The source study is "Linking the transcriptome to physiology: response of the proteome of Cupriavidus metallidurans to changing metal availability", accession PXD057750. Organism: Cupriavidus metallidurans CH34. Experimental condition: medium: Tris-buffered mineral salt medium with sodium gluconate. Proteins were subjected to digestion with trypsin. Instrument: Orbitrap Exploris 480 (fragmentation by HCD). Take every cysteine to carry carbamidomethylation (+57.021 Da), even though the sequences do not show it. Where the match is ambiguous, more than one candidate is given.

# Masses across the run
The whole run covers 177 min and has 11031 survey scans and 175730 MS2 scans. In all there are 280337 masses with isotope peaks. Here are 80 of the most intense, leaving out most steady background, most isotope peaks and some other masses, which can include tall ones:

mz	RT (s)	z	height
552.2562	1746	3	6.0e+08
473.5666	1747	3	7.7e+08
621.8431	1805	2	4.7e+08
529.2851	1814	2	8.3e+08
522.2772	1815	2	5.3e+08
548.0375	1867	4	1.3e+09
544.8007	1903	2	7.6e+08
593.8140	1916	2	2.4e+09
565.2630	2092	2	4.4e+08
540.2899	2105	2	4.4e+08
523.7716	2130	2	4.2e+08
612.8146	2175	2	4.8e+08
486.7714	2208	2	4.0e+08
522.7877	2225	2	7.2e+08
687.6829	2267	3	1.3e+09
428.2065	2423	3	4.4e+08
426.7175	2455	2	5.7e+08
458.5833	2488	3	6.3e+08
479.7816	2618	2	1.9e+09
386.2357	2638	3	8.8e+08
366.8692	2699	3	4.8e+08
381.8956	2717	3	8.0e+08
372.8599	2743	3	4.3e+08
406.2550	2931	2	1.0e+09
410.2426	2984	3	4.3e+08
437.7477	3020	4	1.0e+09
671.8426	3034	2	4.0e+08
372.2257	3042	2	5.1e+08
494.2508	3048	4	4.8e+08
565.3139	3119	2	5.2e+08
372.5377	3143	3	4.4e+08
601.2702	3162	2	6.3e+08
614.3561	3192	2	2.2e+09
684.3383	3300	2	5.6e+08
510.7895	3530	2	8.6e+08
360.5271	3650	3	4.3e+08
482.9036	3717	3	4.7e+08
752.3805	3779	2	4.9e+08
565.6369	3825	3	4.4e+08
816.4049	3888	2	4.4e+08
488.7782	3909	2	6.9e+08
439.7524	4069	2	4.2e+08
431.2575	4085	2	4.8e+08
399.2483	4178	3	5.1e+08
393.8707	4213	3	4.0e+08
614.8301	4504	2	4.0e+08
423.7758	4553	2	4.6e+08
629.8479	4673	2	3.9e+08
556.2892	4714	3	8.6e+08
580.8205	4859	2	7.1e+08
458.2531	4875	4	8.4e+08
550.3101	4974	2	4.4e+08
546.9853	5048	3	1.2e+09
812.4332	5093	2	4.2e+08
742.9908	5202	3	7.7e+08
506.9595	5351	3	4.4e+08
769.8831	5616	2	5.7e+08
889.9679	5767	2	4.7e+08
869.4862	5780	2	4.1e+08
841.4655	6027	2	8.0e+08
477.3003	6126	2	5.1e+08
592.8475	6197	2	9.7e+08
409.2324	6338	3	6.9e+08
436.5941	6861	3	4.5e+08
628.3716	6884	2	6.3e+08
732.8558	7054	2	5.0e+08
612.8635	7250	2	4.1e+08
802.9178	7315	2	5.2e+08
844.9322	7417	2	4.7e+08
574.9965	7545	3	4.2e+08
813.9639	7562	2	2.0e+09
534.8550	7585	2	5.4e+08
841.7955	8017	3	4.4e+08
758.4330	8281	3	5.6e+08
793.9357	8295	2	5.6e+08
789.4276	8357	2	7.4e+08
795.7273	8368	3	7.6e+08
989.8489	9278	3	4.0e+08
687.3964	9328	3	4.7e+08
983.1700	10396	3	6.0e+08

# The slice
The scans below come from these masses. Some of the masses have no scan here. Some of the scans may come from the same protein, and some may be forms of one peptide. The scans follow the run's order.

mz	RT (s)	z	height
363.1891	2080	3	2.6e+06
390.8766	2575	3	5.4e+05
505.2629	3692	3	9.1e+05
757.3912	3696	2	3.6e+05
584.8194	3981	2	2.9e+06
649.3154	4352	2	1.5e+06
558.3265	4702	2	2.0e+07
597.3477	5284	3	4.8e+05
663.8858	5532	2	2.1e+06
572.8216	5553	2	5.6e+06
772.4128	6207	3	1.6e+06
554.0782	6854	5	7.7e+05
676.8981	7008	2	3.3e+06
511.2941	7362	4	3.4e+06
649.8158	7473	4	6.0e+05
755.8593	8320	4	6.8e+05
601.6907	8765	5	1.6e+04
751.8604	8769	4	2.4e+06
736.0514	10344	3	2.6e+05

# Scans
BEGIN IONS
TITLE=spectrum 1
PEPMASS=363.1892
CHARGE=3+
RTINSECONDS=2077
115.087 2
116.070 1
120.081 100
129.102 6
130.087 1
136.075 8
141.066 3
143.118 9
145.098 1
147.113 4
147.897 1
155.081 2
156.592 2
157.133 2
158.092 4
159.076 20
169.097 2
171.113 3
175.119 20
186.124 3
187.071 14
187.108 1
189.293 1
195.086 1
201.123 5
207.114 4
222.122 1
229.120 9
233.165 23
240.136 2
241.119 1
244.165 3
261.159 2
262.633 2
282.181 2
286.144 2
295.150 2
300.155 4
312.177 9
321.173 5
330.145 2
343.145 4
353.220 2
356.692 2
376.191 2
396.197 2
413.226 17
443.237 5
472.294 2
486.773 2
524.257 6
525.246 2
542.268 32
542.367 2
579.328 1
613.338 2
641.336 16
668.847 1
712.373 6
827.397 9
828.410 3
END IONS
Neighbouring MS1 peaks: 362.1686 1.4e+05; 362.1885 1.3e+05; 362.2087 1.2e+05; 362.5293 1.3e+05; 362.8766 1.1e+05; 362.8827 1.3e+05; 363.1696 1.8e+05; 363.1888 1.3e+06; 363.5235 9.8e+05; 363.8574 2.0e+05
Best hit: FIDAVETHR
Chance of being right: 0.99
Next best: none close
Peak assignments: immonium F 120.08; y(4) 542.27; a(2) 233.17; y(1) 175.12; internal DA-CO 159.08; y(3) 413.23; y(5) 641.34; internal DA 187.07; y(7) 827.40; y(2) 312.18; internal AV-CO 143.12; internal ID 229.12; y(4)-H2O 524.26; y(6) 712.37; y(5) 2+ 321.17; internal ID-CO 201.12; internal IDA 300.16; y(3) 2+ 207.11; y(1)-NH3 158.09; internal AV 171.11; y(2)-NH3 295.15; y(3)-NH3 396.20; y(4)-NH3 525.25; b(2) 261.16; y(2) 2+ 156.59; y(6) 2+ 356.69; y(4)-H2O 2+ 262.63

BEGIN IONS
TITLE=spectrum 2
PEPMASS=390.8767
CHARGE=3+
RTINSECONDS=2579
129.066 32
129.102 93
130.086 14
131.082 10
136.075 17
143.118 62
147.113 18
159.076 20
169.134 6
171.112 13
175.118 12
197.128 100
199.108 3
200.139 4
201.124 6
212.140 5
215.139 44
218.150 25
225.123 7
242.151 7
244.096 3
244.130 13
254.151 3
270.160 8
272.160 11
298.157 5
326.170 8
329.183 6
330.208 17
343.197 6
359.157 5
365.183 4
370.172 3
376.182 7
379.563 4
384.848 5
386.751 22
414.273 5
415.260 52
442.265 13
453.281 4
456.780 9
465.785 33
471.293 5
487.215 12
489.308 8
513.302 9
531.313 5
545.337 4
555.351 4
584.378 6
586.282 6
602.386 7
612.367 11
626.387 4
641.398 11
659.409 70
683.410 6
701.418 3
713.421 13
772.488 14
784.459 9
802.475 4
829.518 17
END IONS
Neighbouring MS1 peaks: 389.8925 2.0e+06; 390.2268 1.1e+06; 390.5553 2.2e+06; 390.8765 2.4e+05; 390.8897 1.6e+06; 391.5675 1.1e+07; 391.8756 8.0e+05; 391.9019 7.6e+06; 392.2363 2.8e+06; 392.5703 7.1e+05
Best hit: no reliable match

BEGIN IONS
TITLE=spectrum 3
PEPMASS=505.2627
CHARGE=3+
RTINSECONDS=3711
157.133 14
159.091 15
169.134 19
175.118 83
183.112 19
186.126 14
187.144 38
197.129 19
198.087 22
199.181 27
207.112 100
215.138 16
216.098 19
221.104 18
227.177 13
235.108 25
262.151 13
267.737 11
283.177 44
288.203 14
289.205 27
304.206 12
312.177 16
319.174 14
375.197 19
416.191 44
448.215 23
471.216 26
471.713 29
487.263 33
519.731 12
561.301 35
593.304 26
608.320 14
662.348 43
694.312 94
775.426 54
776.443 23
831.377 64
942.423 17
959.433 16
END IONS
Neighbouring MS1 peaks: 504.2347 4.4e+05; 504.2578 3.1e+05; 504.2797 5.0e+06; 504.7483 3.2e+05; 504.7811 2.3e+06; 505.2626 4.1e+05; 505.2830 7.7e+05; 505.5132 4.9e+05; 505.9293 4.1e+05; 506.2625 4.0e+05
Best hit: GGTIILQHGFDAER
Chance of being right: 0.99
Next best: none close
Peak assignments: y(6) 694.31; y(1) 175.12; y(7) 831.38; y(7) 2+ 416.19; internal TI-CO 187.14; internal II-CO 199.18; y(8)-H2O 2+ 471.22; y(10) 2+ 593.30; b(3)-H2O 198.09; b(3) 216.10; internal TI-H2O 197.13; y(3) 375.20; internal TI 215.14; y(8) 959.43; internal II 227.18

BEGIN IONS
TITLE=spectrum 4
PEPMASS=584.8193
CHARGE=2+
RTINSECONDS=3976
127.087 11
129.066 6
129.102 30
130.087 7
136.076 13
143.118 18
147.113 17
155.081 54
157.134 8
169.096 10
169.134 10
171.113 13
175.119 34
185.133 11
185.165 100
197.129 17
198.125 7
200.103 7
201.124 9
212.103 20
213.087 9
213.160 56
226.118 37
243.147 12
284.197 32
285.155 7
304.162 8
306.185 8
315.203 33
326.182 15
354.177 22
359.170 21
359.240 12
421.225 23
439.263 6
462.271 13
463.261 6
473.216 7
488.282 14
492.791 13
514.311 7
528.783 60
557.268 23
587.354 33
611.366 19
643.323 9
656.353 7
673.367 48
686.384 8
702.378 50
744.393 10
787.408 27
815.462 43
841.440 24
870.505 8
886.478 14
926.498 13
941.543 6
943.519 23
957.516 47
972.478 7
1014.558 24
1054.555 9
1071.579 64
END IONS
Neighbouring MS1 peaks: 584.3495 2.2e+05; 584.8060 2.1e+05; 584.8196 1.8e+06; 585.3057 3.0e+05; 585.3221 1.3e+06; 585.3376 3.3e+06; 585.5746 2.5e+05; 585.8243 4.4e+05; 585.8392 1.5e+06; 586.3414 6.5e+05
Best hit: PGAQLDVEALR
Chance of being right: 0.99
Next best: none close
Peak assignments: y(10) 1071.58; b(2) 155.08; y(6) 702.38; y(7) 815.46; b(3) 226.12; y(1) 175.12; y(5) 587.35; y(9) 1014.56; y(8) 943.52; b(4) 354.18; a(4) 326.18; y(4) 488.28; y(8)-NH3 926.50; y(3) 359.24; a(2) 127.09; y(10)-NH3 1054.56; a(3) 198.13; y(8)-H2O 2+ 463.26

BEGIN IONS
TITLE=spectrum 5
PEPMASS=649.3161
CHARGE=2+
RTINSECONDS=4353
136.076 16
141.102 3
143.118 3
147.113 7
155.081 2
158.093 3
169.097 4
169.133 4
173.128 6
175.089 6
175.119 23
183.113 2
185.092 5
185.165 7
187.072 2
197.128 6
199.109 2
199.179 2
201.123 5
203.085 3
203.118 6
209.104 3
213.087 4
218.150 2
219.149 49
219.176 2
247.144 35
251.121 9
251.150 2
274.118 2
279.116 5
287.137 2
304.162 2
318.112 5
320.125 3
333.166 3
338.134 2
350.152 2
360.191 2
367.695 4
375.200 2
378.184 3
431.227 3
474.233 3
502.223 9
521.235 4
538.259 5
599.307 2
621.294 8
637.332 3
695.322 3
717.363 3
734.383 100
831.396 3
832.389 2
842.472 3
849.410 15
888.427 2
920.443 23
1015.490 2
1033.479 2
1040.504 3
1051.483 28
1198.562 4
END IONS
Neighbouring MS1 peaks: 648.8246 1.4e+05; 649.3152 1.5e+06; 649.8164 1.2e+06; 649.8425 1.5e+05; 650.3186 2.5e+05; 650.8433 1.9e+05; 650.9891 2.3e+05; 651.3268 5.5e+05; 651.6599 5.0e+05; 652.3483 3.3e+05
Best hit: VFMADPVYAER
Chance of being right: 0.99
Next best: none close
Peak assignments: y(6) 734.38; a(2) 219.15; b(2) 247.14; y(9) 1051.48; y(8) 920.44; y(1) 175.12; immonium Y 136.08; y(7) 849.41; internal FM-CO 251.12; internal PV 197.13; internal MA-CO 175.09; internal FM 279.12; y(4) 538.26; internal MAD 318.11; internal DP-CO 185.09; y(4)-NH3 521.24; y(10) 1198.56; y(6) 2+ 367.70; internal PV-CO 169.13; internal DP 213.09; internal MA 203.09; y(6)-NH3 717.36; y(5) 637.33; y(7)-H2O 831.40; b(3) 378.18; y(1)-NH3 158.09; internal PVYA 431.23; internal PVY 360.19; y(3) 375.20; y(2) 304.16; y(9)-H2O 1033.48; internal AD 187.07; y(2)-NH3 287.14; internal FMA 350.15; y(7)-NH3 832.39

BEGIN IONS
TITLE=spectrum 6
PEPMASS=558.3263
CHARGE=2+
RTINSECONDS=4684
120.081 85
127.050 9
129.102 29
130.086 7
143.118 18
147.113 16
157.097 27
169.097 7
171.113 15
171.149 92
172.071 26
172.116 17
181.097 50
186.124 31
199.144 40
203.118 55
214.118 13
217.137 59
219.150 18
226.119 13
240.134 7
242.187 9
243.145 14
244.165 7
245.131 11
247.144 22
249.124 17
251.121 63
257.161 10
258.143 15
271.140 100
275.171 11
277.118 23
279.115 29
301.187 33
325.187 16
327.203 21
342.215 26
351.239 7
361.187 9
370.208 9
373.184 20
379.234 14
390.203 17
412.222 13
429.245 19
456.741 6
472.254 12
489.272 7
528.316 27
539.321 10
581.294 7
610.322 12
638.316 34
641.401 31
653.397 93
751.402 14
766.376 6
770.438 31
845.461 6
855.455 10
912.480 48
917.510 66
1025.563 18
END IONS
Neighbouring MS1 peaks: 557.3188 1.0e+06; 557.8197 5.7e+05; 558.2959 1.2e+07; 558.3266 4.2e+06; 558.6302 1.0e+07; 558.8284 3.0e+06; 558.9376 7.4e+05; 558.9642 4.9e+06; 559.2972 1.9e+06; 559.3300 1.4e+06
Best hit: VVFEIVQGPK
Chance of being right: 0.99
Next best: none close
Peak assignments: a(2) 171.15; immonium F 120.08; y(8) 917.51; b(2) 199.14; y(3) 301.19; y(6) 641.40; y(7) 770.44; y(1)-H2O 129.10; y(5) 528.32; y(4) 429.25; internal FEI 390.20; y(1) 147.11; y(4)-NH3 412.22; b(8)-NH3 855.46; y(1)-NH3 130.09; internal VFEI 489.27; y(2) 244.17

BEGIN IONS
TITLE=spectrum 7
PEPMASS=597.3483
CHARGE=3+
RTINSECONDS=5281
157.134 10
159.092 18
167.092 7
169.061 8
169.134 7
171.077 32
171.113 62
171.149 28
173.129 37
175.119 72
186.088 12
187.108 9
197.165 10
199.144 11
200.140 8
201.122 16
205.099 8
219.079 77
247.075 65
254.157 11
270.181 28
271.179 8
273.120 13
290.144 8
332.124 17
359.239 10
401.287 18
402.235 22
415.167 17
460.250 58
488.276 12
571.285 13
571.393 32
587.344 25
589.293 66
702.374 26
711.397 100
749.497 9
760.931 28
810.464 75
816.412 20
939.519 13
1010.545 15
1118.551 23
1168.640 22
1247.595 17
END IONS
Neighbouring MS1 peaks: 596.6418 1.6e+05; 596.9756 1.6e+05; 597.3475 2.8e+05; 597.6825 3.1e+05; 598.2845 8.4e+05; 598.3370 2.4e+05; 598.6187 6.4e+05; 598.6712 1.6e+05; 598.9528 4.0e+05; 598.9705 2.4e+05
Against scan 4, this peptide measures about 621.40 Da heavier. Recurring here: that scan's y(1), y(3) and y(6).
Best hit: AVVVPRPGAQLDVEALR
Chance of being right: 0.99
Next best: none close
Peak assignments: y(13) 2+ 711.40; y(15) 2+ 810.46; y(1) 175.12; b(2) 171.11; y(14) 2+ 760.93; b(3) 270.18; y(6) 702.37; y(11) 1168.64; y(3) 359.24; y(2)-NH3 271.18

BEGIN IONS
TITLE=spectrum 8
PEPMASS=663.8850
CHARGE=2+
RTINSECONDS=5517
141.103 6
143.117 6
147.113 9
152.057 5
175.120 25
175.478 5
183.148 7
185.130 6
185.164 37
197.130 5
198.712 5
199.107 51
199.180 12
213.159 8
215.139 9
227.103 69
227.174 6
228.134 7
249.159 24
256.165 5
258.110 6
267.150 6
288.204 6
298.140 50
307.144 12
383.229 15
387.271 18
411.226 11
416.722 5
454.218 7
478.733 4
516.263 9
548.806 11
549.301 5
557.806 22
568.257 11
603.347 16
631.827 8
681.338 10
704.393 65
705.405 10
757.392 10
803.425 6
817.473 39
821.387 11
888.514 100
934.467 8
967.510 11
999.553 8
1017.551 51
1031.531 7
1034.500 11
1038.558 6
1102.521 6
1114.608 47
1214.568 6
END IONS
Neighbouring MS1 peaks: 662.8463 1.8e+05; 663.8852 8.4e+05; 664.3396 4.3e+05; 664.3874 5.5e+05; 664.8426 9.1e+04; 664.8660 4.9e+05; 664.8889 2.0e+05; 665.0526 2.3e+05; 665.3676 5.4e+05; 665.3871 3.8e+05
Best hit: LVPEALTTDVIR
Chance of being right: 0.99
Next best: none close
Peak assignments: y(8) 888.51; internal PE 227.10; y(6) 704.39; y(9) 1017.55; internal PE-CO 199.11; internal PEA 298.14; y(10) 1114.61; y(7) 817.47; a(2) 185.16; y(1) 175.12; y(10) 2+ 557.81; y(3) 387.27; y(5) 603.35; y(10)-H2O 2+ 548.81; internal PEAL 411.23; internal LT 215.14; b(2) 213.16; y(9)-H2O 999.55; internal AL 185.13; y(2) 288.20; y(10)-NH3 2+ 549.30

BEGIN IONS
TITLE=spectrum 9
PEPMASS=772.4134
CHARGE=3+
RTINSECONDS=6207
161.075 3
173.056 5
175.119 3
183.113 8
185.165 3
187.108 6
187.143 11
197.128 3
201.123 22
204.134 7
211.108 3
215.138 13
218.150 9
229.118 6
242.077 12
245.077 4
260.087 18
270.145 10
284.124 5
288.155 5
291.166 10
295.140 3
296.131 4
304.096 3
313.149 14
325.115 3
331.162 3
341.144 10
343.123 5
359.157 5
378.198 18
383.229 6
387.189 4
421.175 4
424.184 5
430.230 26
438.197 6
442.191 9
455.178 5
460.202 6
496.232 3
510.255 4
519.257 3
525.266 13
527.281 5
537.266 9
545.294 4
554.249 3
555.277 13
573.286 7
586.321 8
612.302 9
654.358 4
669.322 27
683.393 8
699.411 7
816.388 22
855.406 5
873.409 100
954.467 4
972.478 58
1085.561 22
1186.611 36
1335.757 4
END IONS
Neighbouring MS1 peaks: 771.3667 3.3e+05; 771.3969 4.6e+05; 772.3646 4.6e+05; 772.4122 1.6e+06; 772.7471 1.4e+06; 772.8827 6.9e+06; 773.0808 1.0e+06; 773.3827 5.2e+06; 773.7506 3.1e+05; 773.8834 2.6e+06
Best hit: EVEDVLTGHPGVAAAAVIGVPDAK
Chance of being right: 0.90
Next best: none close
Peak assignments: y(4) 430.23; a(2) 201.12; y(2) 218.15; y(6) 586.32; y(7) 699.41; b(2) 229.12; b(4)-H2O 455.18; y(15) 1335.76; b(2)-H2O 211.11; b(5)-H2O 554.25
Probably mixed in: GDSVTLVGFGSFSSGK, charge 2, m/z 772.88; its peaks: b(2) 173.06; y(2) 204.13; b(3) 260.09; y(3) 291.17; b(4) 359.16; y(4) 378.20; b(5) 460.20; y(5) 525.27; b(6) 573.29; y(6) 612.30; y(7) 669.32; y(8) 816.39; y(9) 873.41; y(10) 972.48; y(11) 1085.56; y(12) 1186.61

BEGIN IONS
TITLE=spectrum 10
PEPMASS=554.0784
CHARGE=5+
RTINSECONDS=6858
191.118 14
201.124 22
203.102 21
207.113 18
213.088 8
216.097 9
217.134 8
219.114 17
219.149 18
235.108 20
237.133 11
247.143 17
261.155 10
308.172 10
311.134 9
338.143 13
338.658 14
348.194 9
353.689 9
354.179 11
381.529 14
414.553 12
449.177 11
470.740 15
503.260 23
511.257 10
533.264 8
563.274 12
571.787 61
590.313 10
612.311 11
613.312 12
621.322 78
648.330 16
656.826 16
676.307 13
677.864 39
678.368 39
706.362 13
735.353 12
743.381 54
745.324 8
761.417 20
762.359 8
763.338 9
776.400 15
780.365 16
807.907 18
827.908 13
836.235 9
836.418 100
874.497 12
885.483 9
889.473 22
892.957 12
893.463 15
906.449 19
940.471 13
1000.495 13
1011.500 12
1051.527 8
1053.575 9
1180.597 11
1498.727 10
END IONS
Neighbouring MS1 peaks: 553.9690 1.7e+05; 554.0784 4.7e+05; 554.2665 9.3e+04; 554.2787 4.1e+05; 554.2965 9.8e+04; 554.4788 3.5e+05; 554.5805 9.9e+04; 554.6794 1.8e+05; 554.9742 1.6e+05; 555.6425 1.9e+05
Best hit: TTQEAHVGGTIGEMIVHAIDRYPDR
Chance of being right: 0.99
Next best: none close
Peak assignments: y(14) 2+ 836.42; y(10) 2+ 621.32; y(9) 2+ 571.79; y(12) 2+ 743.38; y(11) 2+ isotope 678.37; y(11) 2+ 677.86; y(8) 2+ 503.26; b(2) 203.10; y(13) 2+ 807.91; y(17) 3+ 648.33; y(15) 2+ isotope 893.46; y(9) 3+ 381.53; y(5) 706.36; y(18) 2+ 1000.50; internal EAH 338.14; y(14)-NH3 2+ 827.91; y(10) 3+ 414.55; y(9)-NH3 2+ 563.27; y(15) 2+ 892.96; internal HV 237.13; y(10)-H2O 2+ 612.31; internal AHV 308.17; internal GGT 216.10; y(5) 2+ 353.69; internal PD 213.09

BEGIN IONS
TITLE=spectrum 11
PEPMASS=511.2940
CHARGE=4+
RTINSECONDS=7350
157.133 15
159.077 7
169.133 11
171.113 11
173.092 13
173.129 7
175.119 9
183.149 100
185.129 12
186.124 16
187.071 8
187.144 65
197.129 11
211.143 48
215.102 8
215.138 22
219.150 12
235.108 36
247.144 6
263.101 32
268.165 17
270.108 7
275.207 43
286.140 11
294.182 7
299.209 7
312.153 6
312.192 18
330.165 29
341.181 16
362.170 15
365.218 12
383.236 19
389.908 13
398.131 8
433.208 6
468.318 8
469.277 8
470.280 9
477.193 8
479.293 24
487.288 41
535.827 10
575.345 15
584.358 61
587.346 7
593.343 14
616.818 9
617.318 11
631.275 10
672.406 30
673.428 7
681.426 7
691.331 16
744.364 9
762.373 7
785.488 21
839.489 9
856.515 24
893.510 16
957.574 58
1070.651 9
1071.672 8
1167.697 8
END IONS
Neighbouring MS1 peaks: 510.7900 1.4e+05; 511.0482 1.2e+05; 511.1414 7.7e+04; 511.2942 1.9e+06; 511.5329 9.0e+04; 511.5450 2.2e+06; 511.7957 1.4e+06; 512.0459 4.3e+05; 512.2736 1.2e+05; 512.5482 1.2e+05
Best hit: TIDFVDALPLTALGKPDKK
Chance of being right: 0.99
Next best: none close
Peak assignments: internal LP-CO 183.15; a(2) 187.14; y(11) 2+ 584.36; y(9) 957.57; internal LP 211.14; y(2) 275.21; y(4) 487.29; internal DF-CO 235.11; internal DF 263.10; y(6) 672.41; b(3) 330.17; y(9) 2+ 479.29; y(8) 856.52; b(2) 215.14; y(7) 785.49; internal PLT 312.19; internal KPD 341.18; b(6) 691.33; internal GK 186.12; internal AL-CO 157.13; y(11)-H2O 2+ 575.35; internal DFV 362.17; internal TA 173.09; y(11) 3+ 389.91; internal AL 185.13; internal FV-CO 219.15; internal LG 171.11; b(2)-H2O 197.13; internal VDA 286.14; y(10) 2+ 535.83; b(7)-H2O 744.36; y(9)-H2O 2+ 470.28; y(8)-NH3 839.49; y(10) 1070.65; y(11) 1167.70; internal DA 187.07; y(4)-H2O 469.28; internal VD 215.10; internal PLT-H2O 294.18; internal LGK 299.21; b(7) 762.37; internal DA-CO 159.08; b(3)-H2O 312.15; internal FV 247.14; internal FVDA 433.21

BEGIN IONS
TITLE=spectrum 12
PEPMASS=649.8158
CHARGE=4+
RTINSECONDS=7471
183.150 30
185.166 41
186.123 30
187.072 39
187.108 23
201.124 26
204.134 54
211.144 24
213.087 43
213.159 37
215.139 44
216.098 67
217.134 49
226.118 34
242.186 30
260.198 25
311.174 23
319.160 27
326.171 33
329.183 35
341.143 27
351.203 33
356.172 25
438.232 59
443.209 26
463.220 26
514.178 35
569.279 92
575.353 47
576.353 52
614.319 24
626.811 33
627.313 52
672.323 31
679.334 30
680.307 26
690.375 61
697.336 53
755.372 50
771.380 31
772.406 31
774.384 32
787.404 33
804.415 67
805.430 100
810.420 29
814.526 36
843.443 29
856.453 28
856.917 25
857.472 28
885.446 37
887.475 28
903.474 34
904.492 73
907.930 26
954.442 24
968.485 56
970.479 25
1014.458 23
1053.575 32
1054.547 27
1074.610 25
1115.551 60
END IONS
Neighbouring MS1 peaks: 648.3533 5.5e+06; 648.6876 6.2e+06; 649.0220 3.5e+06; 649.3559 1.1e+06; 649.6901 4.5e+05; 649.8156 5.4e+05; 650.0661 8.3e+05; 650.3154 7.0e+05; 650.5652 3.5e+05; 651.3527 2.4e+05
Best hit: IKPDDGEEELFAHFSAIQMSGFK
Chance of being right: 0.98
Next best: none close
Peak assignments: y(5) 569.28; y(10) 1115.55; y(4) 438.23; y(9) 968.49; y(6) 697.34; internal PDDGE 514.18; y(3) 351.20; y(11) 2+ 626.81; b(2) 242.19; y(6)-H2O 679.33; y(7) 810.42; y(6)-NH3 680.31; internal FAH 356.17; y(15) 2+ 856.92

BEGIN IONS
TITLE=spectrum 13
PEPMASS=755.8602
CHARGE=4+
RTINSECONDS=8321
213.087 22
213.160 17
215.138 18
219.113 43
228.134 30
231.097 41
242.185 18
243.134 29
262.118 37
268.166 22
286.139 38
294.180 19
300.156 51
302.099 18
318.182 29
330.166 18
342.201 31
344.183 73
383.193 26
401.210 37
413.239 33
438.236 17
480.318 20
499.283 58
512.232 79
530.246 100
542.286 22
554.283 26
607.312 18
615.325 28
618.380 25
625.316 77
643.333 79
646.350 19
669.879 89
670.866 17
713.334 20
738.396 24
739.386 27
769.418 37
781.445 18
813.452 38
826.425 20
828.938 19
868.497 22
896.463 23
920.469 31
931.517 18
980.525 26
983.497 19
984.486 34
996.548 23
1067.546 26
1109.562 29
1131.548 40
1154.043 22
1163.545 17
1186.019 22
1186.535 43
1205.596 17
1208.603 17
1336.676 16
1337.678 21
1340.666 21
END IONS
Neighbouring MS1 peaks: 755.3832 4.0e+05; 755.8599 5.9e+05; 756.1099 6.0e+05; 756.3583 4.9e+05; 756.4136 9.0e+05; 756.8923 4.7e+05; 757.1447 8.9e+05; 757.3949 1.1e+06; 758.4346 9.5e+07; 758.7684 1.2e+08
Best hit: GFGFIKPDDGEEELFAHFSAIQM(ox)SGFK
Chance of being right: 0.90
Next best: none close
Peak assignments: y(10) 1131.55; b(3) 262.12; y(9) 984.49; y(21) 2+ 1186.02; y(21)-CH4SO 2+ 1154.04; y(7) 826.43; y(6) 713.33; y(2) 294.18; b(11) 1163.55; y(4) 438.24

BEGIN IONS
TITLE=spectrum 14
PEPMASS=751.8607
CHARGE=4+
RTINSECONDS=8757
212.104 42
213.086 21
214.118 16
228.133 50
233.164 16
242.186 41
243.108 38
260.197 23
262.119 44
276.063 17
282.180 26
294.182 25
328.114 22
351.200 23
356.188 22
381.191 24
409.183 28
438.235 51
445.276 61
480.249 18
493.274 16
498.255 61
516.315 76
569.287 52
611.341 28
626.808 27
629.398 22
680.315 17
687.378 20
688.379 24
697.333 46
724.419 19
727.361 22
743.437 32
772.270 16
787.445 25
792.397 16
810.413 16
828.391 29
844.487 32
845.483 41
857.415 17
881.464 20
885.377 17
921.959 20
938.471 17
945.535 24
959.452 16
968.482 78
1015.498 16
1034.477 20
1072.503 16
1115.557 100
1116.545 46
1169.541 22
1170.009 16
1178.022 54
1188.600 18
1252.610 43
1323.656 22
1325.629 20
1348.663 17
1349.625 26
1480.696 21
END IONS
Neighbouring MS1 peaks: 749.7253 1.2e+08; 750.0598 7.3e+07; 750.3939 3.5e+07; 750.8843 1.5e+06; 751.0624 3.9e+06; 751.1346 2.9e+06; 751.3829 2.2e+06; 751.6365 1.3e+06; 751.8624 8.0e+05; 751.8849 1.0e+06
Compared with scan 13, the neutral mass is about 16.00 Da lighter. The peaks in common include that scan's b(3), y(2) and y(4). Shifted by that mass, divided by the ion's charge: that scan's y(6) to 697.33, y(7) to 810.41, y(9) to 968.48, y(10) to 1115.56, y(21) 2+ to 1178.02.
Best hit: GFGFIKPDDGEEELFAHFSAIQMSGFK
Chance of being right: 0.99
Next best: none close
Peak assignments: y(10) 1115.56; y(9) 968.48; y(21) 2+ 1178.02; y(4) 438.24; y(6) 697.33; b(3) 262.12; y(11) 1252.61; y(22) 3+ 828.39; b(4) 409.18; y(11) 2+ 626.81; y(2) 294.18; a(4) 381.19; y(3) 351.20; y(13)-NH3 2+ 727.36; y(21)-NH3 2+ 1169.54; internal PDD 328.11; y(12) 1323.66; y(8) 881.46; b(10) 1034.48; y(6)-NH3 680.32; b(9)-H2O 959.45; y(7) 810.41; y(14) 2+ 792.40

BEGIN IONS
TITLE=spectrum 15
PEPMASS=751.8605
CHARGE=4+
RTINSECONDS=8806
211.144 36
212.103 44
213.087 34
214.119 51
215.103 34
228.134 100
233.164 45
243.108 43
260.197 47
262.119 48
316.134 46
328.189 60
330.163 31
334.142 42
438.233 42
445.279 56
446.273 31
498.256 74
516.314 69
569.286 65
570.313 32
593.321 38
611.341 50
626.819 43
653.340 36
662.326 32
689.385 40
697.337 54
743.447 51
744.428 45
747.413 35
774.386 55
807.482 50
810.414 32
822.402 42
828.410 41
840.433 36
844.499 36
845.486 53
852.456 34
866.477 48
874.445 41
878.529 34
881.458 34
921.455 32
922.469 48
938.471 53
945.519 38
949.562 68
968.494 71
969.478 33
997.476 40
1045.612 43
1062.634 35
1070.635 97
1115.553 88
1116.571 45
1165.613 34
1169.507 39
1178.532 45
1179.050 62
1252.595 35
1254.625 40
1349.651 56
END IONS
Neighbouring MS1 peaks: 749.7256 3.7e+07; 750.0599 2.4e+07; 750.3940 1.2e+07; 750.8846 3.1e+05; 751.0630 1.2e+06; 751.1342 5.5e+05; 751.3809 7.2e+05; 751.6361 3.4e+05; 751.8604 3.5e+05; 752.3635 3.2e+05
The same precursor as scan 14. Recurring here: scan 14's y(4), y(6), y(7), y(8), y(9), y(10), y(11) and y(11) 2+.
Best hit: GFGFIKPDDGEEELFAHFSAIQMSGFK
Chance of being right: 0.90
Next best: none close
Peak assignments: y(10) 1115.55; y(9) 968.49; y(5) 569.29; y(6) 697.34; b(3) 262.12; y(11) 2+ 626.82; y(4) 438.23; y(21)-NH3 2+ 1169.51; b(7) 747.41; y(11) 1252.60; y(8) 881.46; y(16) 2+ 921.46; y(7) 810.41; y(12) 2+ 662.33

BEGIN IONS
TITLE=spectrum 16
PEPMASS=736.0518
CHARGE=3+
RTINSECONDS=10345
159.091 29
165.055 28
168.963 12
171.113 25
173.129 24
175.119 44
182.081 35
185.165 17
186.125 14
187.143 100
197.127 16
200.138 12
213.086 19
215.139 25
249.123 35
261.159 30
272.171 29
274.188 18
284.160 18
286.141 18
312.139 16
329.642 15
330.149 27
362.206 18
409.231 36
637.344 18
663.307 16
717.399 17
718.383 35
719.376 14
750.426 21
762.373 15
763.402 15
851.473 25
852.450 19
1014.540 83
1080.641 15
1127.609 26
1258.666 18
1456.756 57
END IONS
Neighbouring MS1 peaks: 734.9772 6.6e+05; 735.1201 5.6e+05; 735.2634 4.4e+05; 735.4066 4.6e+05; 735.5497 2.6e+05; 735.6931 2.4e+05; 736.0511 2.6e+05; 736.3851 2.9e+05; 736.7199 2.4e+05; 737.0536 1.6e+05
Best hit: ASMTFLVPTMIYTLLDHPR
Chance of being right: 0.99
Next best: none close
Peak assignments: y(8) 1014.54; y(12) 1456.76; y(1) 175.12; y(3) 409.23; y(2) 272.17; internal PTM 330.15; y(9) 1127.61; y(7) 851.47; y(6) 750.43; internal TFL 362.21; y(10) 1258.67; y(5) 637.34; internal PTM-H2O 312.14

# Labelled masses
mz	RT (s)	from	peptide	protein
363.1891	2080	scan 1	FIDAVETHR	Acyl-CoA synthetase (Q1LDG5)
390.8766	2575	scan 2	unlabelled	-
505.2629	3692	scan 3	GGTIILQHGFDAER	Acyl-CoA synthetase (Q1LDG5)
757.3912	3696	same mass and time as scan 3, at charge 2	GGTIILQHGFDAER	Acyl-CoA synthetase (Q1LDG5)
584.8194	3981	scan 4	PGAQLDVEALR	Acyl-CoA synthetase (Q1LDG5)
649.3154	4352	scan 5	VFMADPVYAER	Acyl-CoA synthetase (Q1LDG5)
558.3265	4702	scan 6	VVFEIVQGPK	cspE
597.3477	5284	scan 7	AVVVPRPGAQLDVEALR	Acyl-CoA synthetase (Q1LDG5)
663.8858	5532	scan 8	LVPEALTTDVIR	Acyl-CoA synthetase (Q1LDG5)
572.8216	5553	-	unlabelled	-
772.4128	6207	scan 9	EVEDVLTGHPGVAAAAVIGVPDAK	Acyl-CoA synthetase (Q1LDG5)
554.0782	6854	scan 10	TTQEAHVGGTIGEMIVHAIDRYPDR	Acyl-CoA synthetase (Q1LDG5)
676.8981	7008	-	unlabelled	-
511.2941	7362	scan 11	TIDFVDALPLTALGKPDKK	Acyl-CoA synthetase (Q1LDG5)
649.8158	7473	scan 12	IKPDDGEEELFAHFSAIQMSGFK	cspE
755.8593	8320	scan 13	GFGFIKPDDGEEELFAHFSAIQM(ox)SGFK	cspE
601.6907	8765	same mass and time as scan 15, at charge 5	GFGFIKPDDGEEELFAHFSAIQMSGFK	cspE
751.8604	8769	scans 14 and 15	GFGFIKPDDGEEELFAHFSAIQMSGFK	cspE
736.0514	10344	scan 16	ASMTFLVPTMIYTLLDHPR	Acyl-CoA synthetase (Q1LDG5)

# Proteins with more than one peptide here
- Scans 1, 3, 4, 5, 7, 8, 9, 10, 11 and 16: 10 peptides of Acyl-CoA synthetase (Rmet_4949, Q1LDG5). These scans cover residues 2-26, 110-120, 158-169, 230-271, 427-450, 457-473 and 488-506 of its 521 residues.
- Scans 6, 12, 13, 14 and 15: 3 peptides of Cold shock-like protein CspA (cspE, Q1LJA9). These scans cover residues 14-40 and 48-57 of its 69 residues.